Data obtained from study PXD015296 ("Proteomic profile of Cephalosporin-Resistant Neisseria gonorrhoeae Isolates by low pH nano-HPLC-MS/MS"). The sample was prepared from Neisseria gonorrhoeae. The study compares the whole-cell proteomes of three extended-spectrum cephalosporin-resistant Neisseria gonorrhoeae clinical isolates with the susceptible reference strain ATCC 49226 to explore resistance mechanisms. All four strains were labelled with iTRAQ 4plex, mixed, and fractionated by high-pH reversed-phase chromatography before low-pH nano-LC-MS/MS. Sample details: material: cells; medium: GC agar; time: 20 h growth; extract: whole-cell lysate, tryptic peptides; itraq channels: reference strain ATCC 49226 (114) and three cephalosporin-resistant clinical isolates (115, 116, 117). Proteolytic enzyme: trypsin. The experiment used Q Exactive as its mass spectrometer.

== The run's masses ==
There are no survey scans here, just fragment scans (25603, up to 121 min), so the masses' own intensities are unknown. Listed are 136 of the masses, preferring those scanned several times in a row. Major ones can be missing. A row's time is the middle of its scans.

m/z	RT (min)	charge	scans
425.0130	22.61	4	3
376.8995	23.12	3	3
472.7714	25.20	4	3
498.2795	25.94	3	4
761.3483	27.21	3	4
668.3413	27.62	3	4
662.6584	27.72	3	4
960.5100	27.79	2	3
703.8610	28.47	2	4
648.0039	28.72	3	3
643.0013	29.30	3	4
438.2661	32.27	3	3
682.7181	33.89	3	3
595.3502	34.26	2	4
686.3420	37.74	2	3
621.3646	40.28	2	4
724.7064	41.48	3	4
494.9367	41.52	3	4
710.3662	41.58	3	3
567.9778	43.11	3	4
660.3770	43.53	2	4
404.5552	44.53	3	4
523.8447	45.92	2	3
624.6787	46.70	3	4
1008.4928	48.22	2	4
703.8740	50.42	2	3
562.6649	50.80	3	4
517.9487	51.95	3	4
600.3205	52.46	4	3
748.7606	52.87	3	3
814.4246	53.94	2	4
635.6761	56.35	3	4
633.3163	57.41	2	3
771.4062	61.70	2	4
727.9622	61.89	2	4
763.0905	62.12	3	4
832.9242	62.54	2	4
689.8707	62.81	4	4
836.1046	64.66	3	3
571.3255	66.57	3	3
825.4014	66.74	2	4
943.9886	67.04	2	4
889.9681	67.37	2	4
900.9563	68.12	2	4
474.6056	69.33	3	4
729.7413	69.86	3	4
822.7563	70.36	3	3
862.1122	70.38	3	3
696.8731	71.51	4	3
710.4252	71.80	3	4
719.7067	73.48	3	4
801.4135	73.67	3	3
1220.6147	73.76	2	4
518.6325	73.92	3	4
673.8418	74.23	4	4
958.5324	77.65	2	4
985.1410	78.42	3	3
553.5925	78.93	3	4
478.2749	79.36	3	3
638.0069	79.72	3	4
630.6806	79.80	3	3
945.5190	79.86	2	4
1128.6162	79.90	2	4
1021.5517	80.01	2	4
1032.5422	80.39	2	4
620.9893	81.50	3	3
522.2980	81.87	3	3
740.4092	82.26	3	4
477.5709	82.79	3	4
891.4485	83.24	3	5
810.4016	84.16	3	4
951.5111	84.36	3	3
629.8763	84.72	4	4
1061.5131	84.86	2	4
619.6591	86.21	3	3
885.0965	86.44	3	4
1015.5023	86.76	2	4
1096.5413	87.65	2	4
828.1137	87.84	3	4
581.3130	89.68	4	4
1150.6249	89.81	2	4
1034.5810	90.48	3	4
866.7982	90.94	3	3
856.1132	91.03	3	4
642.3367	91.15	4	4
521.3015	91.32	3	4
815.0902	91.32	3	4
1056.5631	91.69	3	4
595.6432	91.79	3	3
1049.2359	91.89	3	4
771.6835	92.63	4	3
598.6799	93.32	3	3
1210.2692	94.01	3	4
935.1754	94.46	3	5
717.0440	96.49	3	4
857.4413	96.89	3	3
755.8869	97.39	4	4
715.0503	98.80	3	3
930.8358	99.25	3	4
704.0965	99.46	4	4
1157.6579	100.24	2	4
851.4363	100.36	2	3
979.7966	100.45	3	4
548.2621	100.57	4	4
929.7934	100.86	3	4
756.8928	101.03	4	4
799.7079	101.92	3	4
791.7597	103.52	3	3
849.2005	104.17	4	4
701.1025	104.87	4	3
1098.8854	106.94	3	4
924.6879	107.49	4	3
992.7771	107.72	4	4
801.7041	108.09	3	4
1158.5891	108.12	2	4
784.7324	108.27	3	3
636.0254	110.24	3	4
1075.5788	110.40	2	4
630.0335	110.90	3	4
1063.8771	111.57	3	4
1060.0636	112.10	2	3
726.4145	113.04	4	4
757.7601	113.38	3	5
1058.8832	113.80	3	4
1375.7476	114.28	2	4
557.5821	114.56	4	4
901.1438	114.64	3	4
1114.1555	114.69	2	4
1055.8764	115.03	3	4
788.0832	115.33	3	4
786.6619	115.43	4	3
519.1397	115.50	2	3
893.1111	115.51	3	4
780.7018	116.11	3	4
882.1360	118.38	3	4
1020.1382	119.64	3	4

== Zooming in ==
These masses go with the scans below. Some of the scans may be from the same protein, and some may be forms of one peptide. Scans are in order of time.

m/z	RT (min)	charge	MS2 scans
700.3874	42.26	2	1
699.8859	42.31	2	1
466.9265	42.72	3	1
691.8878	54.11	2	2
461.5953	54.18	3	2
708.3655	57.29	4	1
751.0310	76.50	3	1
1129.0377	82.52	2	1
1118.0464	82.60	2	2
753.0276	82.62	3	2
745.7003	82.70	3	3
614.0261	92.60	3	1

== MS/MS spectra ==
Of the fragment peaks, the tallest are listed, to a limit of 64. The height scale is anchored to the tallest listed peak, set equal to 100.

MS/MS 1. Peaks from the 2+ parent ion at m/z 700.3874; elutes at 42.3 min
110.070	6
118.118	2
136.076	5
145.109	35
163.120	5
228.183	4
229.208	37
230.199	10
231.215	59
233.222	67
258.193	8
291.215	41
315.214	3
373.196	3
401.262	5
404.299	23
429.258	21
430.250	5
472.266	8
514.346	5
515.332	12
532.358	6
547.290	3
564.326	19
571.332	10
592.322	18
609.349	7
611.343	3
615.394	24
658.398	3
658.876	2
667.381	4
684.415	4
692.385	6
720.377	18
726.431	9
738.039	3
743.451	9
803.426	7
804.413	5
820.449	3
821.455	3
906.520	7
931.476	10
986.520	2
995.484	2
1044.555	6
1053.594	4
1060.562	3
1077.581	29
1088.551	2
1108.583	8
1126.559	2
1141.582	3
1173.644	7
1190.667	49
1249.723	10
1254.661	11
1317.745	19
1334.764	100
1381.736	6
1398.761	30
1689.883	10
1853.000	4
Interpreted peaks:
Y immonium	136.076
intact tag	145.109
a1	230.199
b1	258.193
y1	291.215
b2	315.214
a3	401.262
y2	404.299
b3	429.258
y3-H2O	514.346
y3-NH3	515.332
y3	532.358
a4	564.326
b4	592.322
y4-CH4SO	615.394
a5	692.385
b5	720.377
y5-CH4SO	743.451
y6-CH4SO	906.520
b7-CH4SO	931.476
b7	995.484
b8-CH4SO	1044.555
y8-CH4SO	1077.581
y8	1141.582
parent	1398.761
Best match: [+144.1021]-LGNYQM[+15.9949]QLK[+144.1021] picked at isotope +1
Chance of being right: 99%

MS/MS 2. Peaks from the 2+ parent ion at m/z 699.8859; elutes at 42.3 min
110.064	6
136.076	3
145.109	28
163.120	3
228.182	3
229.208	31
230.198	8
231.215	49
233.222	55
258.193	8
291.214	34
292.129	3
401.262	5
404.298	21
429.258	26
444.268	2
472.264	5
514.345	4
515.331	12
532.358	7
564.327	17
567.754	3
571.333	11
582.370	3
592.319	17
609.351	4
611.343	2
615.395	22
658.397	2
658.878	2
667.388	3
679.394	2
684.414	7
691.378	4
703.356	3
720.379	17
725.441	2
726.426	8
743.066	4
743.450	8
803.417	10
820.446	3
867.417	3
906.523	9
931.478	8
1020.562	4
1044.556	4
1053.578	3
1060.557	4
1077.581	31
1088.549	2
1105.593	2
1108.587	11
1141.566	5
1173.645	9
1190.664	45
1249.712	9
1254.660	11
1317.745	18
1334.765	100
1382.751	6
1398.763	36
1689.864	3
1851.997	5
Interpreted peaks:
Y immonium	136.076
intact tag	145.109
a1	230.198
b1	258.193
y1	291.214
a3	401.262
y2	404.298
b3	429.258
y3-H2O	514.345
y3-NH3	515.331
y3	532.358
a4	564.327
b4	592.319
y4-CH4SO	615.395
y4	679.394
parent-NH3 2+	691.378
b5-NH3	703.356
b5	720.379
y5-CH4SO	743.450
b6-CH4SO	803.417
b6	867.417
b7-CH4SO	931.478
y7-CH4SO	1020.562
b8-CH4SO	1044.556
y8-CH4SO	1077.581
parent	1398.763
Best match: [+144.1021]-LGNYQM[+15.9949]QLK[+144.1021]
Chance of being right: 99%

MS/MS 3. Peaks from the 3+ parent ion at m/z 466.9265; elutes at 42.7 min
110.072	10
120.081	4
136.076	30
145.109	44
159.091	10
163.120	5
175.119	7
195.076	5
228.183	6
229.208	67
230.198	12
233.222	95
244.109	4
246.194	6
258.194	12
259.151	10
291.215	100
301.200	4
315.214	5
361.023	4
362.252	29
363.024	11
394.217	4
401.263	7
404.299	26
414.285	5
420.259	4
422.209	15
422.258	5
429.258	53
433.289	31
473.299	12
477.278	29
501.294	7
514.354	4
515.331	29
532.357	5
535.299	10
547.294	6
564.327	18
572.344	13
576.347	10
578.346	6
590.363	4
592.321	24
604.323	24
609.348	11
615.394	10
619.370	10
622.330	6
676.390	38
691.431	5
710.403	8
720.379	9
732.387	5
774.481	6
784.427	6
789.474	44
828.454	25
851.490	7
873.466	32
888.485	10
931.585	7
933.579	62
Same neutral mass as scan 2, in a different charge state and at about the same time. Recurring here: scan 2's b1, b3, b4, b5, y1, y2 and y3.
Interpreted peaks:
Y immonium	136.076
intact tag	145.109
a1	230.198
b1	258.194
y1	291.215
b2	315.214
a3	401.263
y2	404.299
b3	429.258
y3-NH3	515.331
y3	532.357
a4	564.327
b4	592.321
y4-CH4SO	615.394
b5	720.379
Best match: [+144.1021]-LGNYQM[+15.9949]QLK[+144.1021]
Chance of being right: 99%

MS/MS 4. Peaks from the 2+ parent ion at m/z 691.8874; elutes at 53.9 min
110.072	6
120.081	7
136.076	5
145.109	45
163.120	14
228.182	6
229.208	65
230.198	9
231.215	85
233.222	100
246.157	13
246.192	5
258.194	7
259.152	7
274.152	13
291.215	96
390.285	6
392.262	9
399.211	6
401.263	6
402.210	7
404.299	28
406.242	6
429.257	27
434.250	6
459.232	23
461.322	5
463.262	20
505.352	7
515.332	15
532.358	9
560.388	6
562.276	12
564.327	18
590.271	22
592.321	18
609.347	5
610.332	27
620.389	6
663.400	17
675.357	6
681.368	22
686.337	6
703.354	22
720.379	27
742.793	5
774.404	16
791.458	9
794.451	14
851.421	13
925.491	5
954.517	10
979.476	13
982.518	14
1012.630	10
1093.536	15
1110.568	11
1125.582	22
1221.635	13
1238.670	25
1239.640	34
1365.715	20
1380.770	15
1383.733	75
Relative to scan 2, the neutral mass is about 16.00 Da lighter. Recurring here: scan 2's b1, b3, b4, b5, y1, y2 and y3. Shifted by that mass: scan 2's b6 to 851.421, y4 to 663.400.
Interpreted peaks:
Y immonium	136.076
intact tag	145.109
a1	230.198
b1	258.194
y1	291.215
a3	401.263
y2	404.299
b3	429.257
y3-NH3	515.332
y3	532.358
a4	564.327
b4	592.321
y4	663.400
b5-NH3	703.354
b5	720.379
y5	791.458
b6	851.421
y6	954.517
b7	979.476
y8	1125.582
Best match: [+144.1021]-LGNYQMQLK[+144.1021]
Chance of being right: 99%
Another precursor seems to contribute: [+144.1021]-EQGMLAFGDK[+144.1021], charge 2, m/z 692.36; its peaks: b2 402.210, y2 406.242, b3 459.232, y3 463.262, b4 590.271, y4 610.332, y5 681.368, y6 794.451, y7 925.491, y8 982.518, y9 1110.568

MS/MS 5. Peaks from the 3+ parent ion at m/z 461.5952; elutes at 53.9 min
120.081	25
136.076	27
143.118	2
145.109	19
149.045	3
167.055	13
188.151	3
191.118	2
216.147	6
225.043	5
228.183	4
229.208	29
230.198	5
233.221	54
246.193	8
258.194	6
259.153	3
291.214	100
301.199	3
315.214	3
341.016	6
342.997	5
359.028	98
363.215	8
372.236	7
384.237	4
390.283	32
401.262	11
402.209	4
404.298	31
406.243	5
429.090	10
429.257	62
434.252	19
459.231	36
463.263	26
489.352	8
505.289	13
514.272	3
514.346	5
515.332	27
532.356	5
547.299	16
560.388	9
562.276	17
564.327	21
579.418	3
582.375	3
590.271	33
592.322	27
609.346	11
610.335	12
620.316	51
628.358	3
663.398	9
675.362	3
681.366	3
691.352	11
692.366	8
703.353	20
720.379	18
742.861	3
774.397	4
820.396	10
The same neutral mass as scan 4, in a different charge state and at about the same time. Shared peaks include scan 4's b1, b3, b4, b5, y1, y2, y3 and y4.
Interpreted peaks:
Y immonium	136.076
intact tag	145.109
a1	230.198
b1	258.194
y1	291.214
b2	315.214
a3	401.262
y2	404.298
b3	429.257
y3-H2O	514.346
y3-NH3	515.332
y3	532.356
a4	564.327
b4	592.322
y4	663.398
b5-NH3	703.353
b5	720.379
Best match: [+144.1021]-LGNYQMQLK[+144.1021]
Chance of being right: 99%
Another precursor seems to contribute: [+144.1021]-AFAADAEAVVK[+144.1021], charge 3, m/z 460.60; its peaks: b2 363.215, y2 390.283, b3 434.252, y3 489.352, b4 505.289, y4 560.388, b5 620.316, b6 691.352, b7 820.396

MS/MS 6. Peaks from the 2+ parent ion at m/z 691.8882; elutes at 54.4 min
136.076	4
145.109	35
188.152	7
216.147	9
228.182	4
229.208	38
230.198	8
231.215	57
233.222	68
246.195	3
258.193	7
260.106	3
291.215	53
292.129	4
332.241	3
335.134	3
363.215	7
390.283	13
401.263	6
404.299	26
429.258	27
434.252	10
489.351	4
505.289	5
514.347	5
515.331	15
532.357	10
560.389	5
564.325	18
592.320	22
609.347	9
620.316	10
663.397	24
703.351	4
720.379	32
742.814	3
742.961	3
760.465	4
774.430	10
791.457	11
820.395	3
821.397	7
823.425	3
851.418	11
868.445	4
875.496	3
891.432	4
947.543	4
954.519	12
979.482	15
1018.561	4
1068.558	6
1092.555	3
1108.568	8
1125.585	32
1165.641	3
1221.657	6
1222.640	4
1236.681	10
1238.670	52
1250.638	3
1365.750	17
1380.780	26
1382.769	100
The same precursor as scan 4. Shared peaks include that scan's b7, y1, y2, y3, y4, y5, y6 and y8.
Interpreted peaks:
Y immonium	136.076
intact tag	145.109
a1	230.198
b1	258.193
y1	291.215
int GNY	335.134
a3	401.263
y2	404.299
b3	429.258
y3-H2O	514.347
y3-NH3	515.331
y3	532.357
a4	564.325
b4	592.320
y4	663.397
b5-NH3	703.351
b5	720.379
y5-NH3	774.430
y5	791.457
a6	823.425
b6	851.418
y6	954.519
b7	979.482
y7	1068.558
b8	1092.555
y8	1125.585
parent	1382.769
Best match: [+144.1021]-LGNYQMQLK[+144.1021]
Chance of being right: 99%
Another precursor seems to contribute: [+144.1021]-AFAADAEAVVK[+144.1021], charge 2, m/z 690.39; its peaks: b2 363.215, y2 390.283, b3 434.252, y3 489.351, b4 505.289, y4 560.389, b5 620.316, y6 760.465, b7 820.395, y7 875.496, b8 891.432

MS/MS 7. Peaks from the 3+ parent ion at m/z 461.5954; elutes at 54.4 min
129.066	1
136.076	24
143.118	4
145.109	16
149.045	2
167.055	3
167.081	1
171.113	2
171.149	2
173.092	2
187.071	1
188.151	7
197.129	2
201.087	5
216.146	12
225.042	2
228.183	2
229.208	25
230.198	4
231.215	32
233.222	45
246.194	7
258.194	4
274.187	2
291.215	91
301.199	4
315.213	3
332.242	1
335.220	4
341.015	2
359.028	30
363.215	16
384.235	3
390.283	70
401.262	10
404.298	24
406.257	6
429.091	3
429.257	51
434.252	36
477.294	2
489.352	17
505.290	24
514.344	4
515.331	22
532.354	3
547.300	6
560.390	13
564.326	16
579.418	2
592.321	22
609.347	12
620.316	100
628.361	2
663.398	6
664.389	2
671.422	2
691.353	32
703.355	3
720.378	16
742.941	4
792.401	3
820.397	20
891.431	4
Same precursor as scan 5. Recurring here: scan 5's b2, b3, b4, b5, y1, y2, y3 and y4.
Interpreted peaks:
Y immonium	136.076
intact tag	145.109
a1	230.198
b1	258.194
y1-NH3	274.187
y1	291.215
b2	315.213
a3	401.262
y2	404.298
b3	429.257
y3-H2O	514.344
y3-NH3	515.331
y3	532.354
a4	564.326
b4	592.321
y4	663.398
b5-NH3	703.355
b5	720.378
Best match: [+144.1021]-LGNYQMQLK[+144.1021]
Chance of being right: 99%
Another precursor seems to contribute: [+144.1021]-AFAADAEAVVK[+144.1021], charge 3, m/z 460.60; its peaks: b2 363.215, y2 390.283, b3 434.252, y3 489.352, b4 505.290, y4 560.390, b5 620.316, b6 691.353, b7 820.397, b8 891.431

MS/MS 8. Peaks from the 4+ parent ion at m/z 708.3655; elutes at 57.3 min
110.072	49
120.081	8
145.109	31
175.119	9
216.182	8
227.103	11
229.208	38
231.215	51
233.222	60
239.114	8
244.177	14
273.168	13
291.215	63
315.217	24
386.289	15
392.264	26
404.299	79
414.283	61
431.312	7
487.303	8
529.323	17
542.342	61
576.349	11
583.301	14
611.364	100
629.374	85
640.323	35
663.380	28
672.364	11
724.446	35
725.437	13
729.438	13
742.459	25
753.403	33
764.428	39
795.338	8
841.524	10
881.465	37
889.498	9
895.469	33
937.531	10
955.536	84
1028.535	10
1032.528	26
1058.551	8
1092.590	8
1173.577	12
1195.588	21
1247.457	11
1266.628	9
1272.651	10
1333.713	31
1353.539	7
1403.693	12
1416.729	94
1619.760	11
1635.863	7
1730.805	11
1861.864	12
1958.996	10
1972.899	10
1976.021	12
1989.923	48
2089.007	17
Interpreted peaks:
H immonium	110.072
intact tag	145.109
a1	216.182
int TH	239.114
b1	244.177
y1	291.215
b2	315.217
a3	386.289
y2	404.299
b3	414.283
b4	542.342
y4	576.349
b5-H2O	611.364
b5	629.374
y5	663.380
b6-H2O	724.446
b6-NH3	725.437
b6	742.459
y6	764.428
b7	841.524
y7	895.469
y8	1032.528
y9	1195.588
y10	1266.628
y11	1403.693
y13	1619.760
b15	1635.863
y14-NH3	1730.805
y15	1861.864
y17-NH3	1972.899
y17	1989.923
y18	2089.007
Best match: [+144.1021]-VAVQSLVGANQDTHAYHMTSGDIK[+144.1021]
Chance of being right: 99%
Another precursor seems to contribute: [+144.1021]-QFYGIQFHPEVTHTK[+144.1021], charge 3, m/z 707.38; its peaks: y2 392.264, y3 529.323, b3 583.301, b4 640.323, y5 729.438, b5 753.403, b6 881.465, y7 955.536, b7 1028.535, y8 1092.590

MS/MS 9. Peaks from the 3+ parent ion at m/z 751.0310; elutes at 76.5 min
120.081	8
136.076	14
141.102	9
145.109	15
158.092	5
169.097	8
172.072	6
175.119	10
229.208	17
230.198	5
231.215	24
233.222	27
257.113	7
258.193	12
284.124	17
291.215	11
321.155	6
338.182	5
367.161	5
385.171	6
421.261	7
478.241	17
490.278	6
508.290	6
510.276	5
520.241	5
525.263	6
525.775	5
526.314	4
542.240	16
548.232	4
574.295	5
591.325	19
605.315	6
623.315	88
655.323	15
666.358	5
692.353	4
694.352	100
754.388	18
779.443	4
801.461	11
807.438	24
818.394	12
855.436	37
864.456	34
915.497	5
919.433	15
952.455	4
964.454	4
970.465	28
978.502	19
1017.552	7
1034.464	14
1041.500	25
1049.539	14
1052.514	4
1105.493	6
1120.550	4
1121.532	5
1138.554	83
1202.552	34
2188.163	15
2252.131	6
Interpreted peaks:
Y immonium	136.076
int AP-CO	141.102
intact tag	145.109
y1-NH3	158.092
int AP	169.097
int GN	172.072
y1	175.119
a1	230.198
b1	258.193
int PAD	284.124
y2-NH3	321.155
y2	338.182
int PADT	385.171
b2	421.261
y4-CH4SO	478.241
b3-H2O	490.278
b3	508.290
y4	542.240
int PADTY	548.232
y5-CH4SO	591.325
b4	623.315
y5	655.323
a5	666.358
b5	694.352
y6-CH4SO	754.388
a6	779.443
b6	807.438
y6	818.394
y7-CH4SO	855.436
b7	864.456
y7	919.433
y8-CH4SO	970.465
b8	978.502
y8	1034.464
y9-CH4SO	1041.500
b9	1049.539
y9	1105.493
y10-CH4SO	1138.554
y10	1202.552
Best match: [+144.1021]-LYSDALGNAPADTYIGM[+15.9949]YR
Chance of being right: 99%

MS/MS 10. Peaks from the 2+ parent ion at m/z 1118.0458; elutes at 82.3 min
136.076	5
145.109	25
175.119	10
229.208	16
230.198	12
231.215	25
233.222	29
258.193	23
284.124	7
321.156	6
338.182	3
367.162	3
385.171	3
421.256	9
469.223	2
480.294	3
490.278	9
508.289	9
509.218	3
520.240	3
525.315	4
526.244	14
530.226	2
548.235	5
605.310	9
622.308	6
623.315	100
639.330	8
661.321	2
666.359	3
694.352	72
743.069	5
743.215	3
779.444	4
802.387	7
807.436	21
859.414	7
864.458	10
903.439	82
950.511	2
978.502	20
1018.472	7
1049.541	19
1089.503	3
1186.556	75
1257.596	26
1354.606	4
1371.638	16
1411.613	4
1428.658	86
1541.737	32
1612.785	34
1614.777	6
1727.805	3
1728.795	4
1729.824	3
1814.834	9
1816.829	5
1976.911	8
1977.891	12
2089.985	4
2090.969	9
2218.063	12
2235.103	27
Compared with scan 9, the neutral mass is about 15.99 Da lighter. The peaks in common include scan 9's b4, b5, b6, b7, b8, b9, y1 and y2. Shifted by that mass: scan 9's y4 to 526.244, y5 to 639.330, y6 to 802.387, y7 to 903.439, y8 to 1018.472.
Interpreted peaks:
Y immonium	136.076
intact tag	145.109
y1	175.119
a1	230.198
b1	258.193
int PAD	284.124
y2-NH3	321.156
y2	338.182
int PADT	385.171
b2	421.256
y3	469.223
a3	480.294
b3-H2O	490.278
b3	508.289
y4-NH3	509.218
y4	526.244
int PADTY	548.235
b4-H2O	605.310
y5-NH3	622.308
b4	623.315
y5	639.330
int PADTYI	661.321
a5	666.359
b5	694.352
a6	779.444
y6	802.387
b6	807.436
b7	864.458
y7	903.439
a8	950.511
b8	978.502
y8	1018.472
b9	1049.541
y9	1089.503
y10	1186.556
y11	1257.596
y12-NH3	1354.606
y12	1371.638
y13	1428.658
y14	1541.737
y15	1612.785
y16	1727.805
y16 iso1	1728.795
y17	1814.834
y18	1977.891
Best match: [+144.1021]-LYSDALGNAPADTYIGMYR
Chance of being right: 99%

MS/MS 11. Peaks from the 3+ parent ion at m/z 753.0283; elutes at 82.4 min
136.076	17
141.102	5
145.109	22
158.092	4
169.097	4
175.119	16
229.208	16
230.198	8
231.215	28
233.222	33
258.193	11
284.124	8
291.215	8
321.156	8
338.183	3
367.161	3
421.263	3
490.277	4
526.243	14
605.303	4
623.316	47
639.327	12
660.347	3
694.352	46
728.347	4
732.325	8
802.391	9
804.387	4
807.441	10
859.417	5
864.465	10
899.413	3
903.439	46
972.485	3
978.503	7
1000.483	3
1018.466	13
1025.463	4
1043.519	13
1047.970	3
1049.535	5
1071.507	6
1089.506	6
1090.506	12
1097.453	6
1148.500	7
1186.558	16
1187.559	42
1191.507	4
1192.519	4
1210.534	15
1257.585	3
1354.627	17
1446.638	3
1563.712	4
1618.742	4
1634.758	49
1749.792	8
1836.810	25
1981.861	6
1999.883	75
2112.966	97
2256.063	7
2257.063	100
Interpreted peaks: no ion series assigned
Best match: none found

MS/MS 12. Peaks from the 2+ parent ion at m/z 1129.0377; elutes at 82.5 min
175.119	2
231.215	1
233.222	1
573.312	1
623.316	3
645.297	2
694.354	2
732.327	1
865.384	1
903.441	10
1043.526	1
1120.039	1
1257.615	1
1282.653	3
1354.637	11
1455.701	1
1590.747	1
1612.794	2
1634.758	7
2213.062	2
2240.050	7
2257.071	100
Interpreted peaks:
y1	175.119
b4	645.297
y7	903.441
parent-H2O 2+	1120.039
y11	1257.615
b12	1354.637
b13	1455.701
y15	1612.794
parent	2257.071
Best match: [+144.1021]-LYSDALGNAPADTYIGMYR, carrying a sodium ion in place of a proton (+21.982 Da) at an undetermined site
Chance of being right: 40%
Next best: other (60%)

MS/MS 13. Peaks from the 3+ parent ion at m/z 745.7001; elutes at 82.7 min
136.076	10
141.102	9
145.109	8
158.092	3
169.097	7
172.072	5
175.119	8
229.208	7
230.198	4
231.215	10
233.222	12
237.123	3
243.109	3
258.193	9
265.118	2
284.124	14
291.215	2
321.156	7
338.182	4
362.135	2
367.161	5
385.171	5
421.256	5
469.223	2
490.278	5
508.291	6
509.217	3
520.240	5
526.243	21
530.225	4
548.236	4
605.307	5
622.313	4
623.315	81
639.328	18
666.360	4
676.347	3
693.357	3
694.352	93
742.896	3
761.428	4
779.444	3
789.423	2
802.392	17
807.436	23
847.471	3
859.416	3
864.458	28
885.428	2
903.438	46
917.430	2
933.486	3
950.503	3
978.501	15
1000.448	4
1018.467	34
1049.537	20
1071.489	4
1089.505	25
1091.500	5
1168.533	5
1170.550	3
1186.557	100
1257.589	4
The same neutral mass as scan 10, in a different charge state and at about the same time. Recurring here: scan 10's y4, y5, y6, y7, y8, y9, y10 and y11.
Interpreted peaks:
Y immonium	136.076
int AP-CO	141.102
intact tag	145.109
y1-NH3	158.092
int AP	169.097
int GN	172.072
y1	175.119
a1	230.198
int TY-CO	237.123
int GNA	243.109
b1	258.193
int TY	265.118
int PAD	284.124
y2-NH3	321.156
y2	338.182
int PADT	385.171
b2	421.256
y3	469.223
b3-H2O	490.278
b3	508.291
y4-NH3	509.217
y4	526.243
int PADTY	548.236
b4-H2O	605.307
b4	623.315
y5	639.328
a5	666.360
b5-H2O	676.347
b5	694.352
a6	779.444
b6-H2O	789.423
y6	802.392
b6	807.436
b7	864.458
y7-H2O	885.428
y7	903.438
a8	950.503
b8	978.501
y8-H2O	1000.448
y8	1018.467
b9	1049.537
y9-H2O	1071.489
y9	1089.505
y10	1186.557
y11	1257.589
Best match: [+144.1021]-LYSDALGNAPADTYIGMYR
Chance of being right: 99%

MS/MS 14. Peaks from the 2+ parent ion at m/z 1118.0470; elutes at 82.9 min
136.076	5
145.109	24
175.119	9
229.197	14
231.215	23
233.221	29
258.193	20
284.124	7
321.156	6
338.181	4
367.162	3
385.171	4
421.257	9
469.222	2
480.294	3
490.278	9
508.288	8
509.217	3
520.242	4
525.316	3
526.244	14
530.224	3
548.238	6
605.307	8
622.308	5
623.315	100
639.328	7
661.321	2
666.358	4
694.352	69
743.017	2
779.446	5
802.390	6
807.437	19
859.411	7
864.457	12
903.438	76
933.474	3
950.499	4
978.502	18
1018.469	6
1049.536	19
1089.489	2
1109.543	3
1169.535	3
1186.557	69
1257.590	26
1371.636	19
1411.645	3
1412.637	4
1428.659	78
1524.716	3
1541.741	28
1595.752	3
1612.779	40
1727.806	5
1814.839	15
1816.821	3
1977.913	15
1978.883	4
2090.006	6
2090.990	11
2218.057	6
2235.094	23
The same neutral mass as scan 13, in a different charge state and at about the same time. Recurring here: scan 13's y3, y4, y5, y6, y7, y8, y10 and y11.
Interpreted peaks:
Y immonium	136.076
intact tag	145.109
y1	175.119
b1	258.193
int PAD	284.124
y2-NH3	321.156
y2	338.181
int PADT	385.171
b2	421.257
y3	469.222
a3	480.294
b3-H2O	490.278
b3	508.288
y4-NH3	509.217
y4	526.244
int PADTY	548.238
b4-H2O	605.307
y5-NH3	622.308
b4	623.315
y5	639.328
int PADTYI	661.321
a5	666.358
b5	694.352
a6	779.446
y6	802.390
b6	807.437
b7	864.457
y7	903.438
b8	978.502
y8	1018.469
b9	1049.536
parent-NH3 2+	1109.543
y10-NH3	1169.535
y10	1186.557
y11	1257.590
y12	1371.636
y13	1428.659
y14-NH3	1524.716
y14	1541.741
y15-NH3	1595.752
y15	1612.779
y16	1727.806
y17	1814.839
y18	1977.913
parent	2235.094
Best match: [+144.1021]-LYSDALGNAPADTYIGMYR
Chance of being right: 99%

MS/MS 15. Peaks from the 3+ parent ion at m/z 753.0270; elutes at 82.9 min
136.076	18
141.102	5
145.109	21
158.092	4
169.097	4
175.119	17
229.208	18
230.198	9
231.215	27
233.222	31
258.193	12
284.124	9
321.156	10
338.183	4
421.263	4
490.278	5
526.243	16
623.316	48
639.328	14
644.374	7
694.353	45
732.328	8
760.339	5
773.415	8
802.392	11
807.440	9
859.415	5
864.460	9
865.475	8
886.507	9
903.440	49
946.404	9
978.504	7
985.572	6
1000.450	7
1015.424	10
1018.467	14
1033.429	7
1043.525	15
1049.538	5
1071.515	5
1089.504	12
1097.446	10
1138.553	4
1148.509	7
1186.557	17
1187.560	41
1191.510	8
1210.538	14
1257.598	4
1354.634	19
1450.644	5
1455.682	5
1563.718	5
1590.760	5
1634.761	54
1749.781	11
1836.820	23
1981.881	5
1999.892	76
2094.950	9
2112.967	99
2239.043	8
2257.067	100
Interpreted peaks: no ion series assigned
Best match: unknown

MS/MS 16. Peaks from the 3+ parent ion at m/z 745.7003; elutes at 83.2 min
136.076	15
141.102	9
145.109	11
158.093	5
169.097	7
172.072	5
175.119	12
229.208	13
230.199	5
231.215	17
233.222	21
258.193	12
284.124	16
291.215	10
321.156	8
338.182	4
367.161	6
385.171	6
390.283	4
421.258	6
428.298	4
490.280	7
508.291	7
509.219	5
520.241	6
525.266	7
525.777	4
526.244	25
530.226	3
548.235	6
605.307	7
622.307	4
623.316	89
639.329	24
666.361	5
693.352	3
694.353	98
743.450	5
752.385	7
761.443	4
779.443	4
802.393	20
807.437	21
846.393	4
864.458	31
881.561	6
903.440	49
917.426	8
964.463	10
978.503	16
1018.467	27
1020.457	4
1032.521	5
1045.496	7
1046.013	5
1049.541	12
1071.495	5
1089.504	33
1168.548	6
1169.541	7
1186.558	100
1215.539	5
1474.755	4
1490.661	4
Same neutral mass as scan 14, in a different charge state and at about the same time. The peaks in common include that scan's y1, y2, y4, y5, y6, y7, y8 and y10.
Interpreted peaks:
Y immonium	136.076
int AP-CO	141.102
intact tag	145.109
y1-NH3	158.093
int AP	169.097
int GN	172.072
y1	175.119
a1	230.199
b1	258.193
int PAD	284.124
y2-NH3	321.156
y2	338.182
int PADT	385.171
b2	421.258
b3-H2O	490.280
b3	508.291
y4-NH3	509.219
y4	526.244
int PADTY	548.235
b4-H2O	605.307
y5-NH3	622.307
b4	623.316
y5	639.329
a5	666.361
b5	694.353
a6	779.443
y6	802.393
b6	807.437
b7	864.458
y7	903.440
b8	978.503
y8	1018.467
b9-NH3	1032.521
b9	1049.541
y9-H2O	1071.495
y9	1089.504
y10-H2O	1168.548
y10-NH3	1169.541
y10	1186.558
Best match: [+144.1021]-LYSDALGNAPADTYIGMYR
Chance of being right: 99%

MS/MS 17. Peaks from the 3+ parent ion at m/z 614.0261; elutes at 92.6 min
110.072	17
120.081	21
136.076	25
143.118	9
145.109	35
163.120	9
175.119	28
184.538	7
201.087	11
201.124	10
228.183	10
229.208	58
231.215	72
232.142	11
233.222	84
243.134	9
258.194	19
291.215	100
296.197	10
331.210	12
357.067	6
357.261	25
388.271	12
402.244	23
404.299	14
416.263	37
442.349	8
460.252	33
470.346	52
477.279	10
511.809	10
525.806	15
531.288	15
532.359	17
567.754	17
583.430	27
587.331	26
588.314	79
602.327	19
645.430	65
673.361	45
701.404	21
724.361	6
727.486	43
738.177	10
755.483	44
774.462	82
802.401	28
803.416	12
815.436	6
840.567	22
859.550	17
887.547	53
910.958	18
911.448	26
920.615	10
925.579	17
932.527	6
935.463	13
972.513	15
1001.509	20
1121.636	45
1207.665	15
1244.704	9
Interpreted peaks:
intact tag	145.109
y1	175.119
b1	258.194
b2	357.261
y3	416.263
a3	442.349
b3	470.346
y4	531.288
b4	583.430
y5	602.327
y6	673.361
a6	727.486
b6	755.483
y7	802.401
b8	925.579
y9	972.513
Best match: [+144.1021]-LVLLN[+0.9840]GLGLEAADIQR
Chance of being right: 90%

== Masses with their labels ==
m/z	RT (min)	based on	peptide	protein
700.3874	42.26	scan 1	[+144.1021]-LGNYQM[+15.9949]QLK[+144.1021] picked at isotope +1	Metal ABC transporter substrate-binding protein (A0AAQ1DY56)
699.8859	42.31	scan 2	[+144.1021]-LGNYQM[+15.9949]QLK[+144.1021]	Metal ABC transporter substrate-binding protein (A0AAQ1DY56)
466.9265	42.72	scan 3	[+144.1021]-LGNYQM[+15.9949]QLK[+144.1021]	Metal ABC transporter substrate-binding protein (A0AAQ1DY56)
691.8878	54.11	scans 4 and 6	[+144.1021]-LGNYQMQLK[+144.1021]	Metal ABC transporter substrate-binding protein (A0AAQ1DY56)
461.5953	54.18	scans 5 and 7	[+144.1021]-LGNYQMQLK[+144.1021]	Metal ABC transporter substrate-binding protein (A0AAQ1DY56)
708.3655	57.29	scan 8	[+144.1021]-VAVQSLVGANQDTHAYHMTSGDIK[+144.1021]	Metal ABC transporter substrate-binding protein (A0AAQ1DY56)
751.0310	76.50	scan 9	[+144.1021]-LYSDALGNAPADTYIGM[+15.9949]YR	Metal ABC transporter substrate-binding protein (A0AAQ1DY56)
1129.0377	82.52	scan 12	[+144.1021]-LYSDALGNAPADTYIGMYR + a sodium ion in place of a proton (+21.982 Da) (site open) (only a guess)	Metal ABC transporter substrate-binding protein (A0AAQ1DY56), if the peptide is right
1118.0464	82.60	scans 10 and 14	[+144.1021]-LYSDALGNAPADTYIGMYR	Metal ABC transporter substrate-binding protein (A0AAQ1DY56)
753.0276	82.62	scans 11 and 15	not assigned	-
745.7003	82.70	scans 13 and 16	[+144.1021]-LYSDALGNAPADTYIGMYR	Metal ABC transporter substrate-binding protein (A0AAQ1DY56)
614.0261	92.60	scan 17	[+144.1021]-LVLLN[+0.9840]GLGLEAADIQR	Metal ABC transporter substrate-binding protein (A0AAQ1DY56)

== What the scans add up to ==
- Scans 1, 2, 3, 4, 5, 6, 7, 8, 9, 10, 13, 14, 16 and 17: 4 peptides of Metal ABC transporter substrate-binding protein (E8M63_11110, A0AAQ1DY56). These scans cover residues 43-66, 73-88, 170-178 and 274-292 of its 304 residues. Scan 12 may belong here too.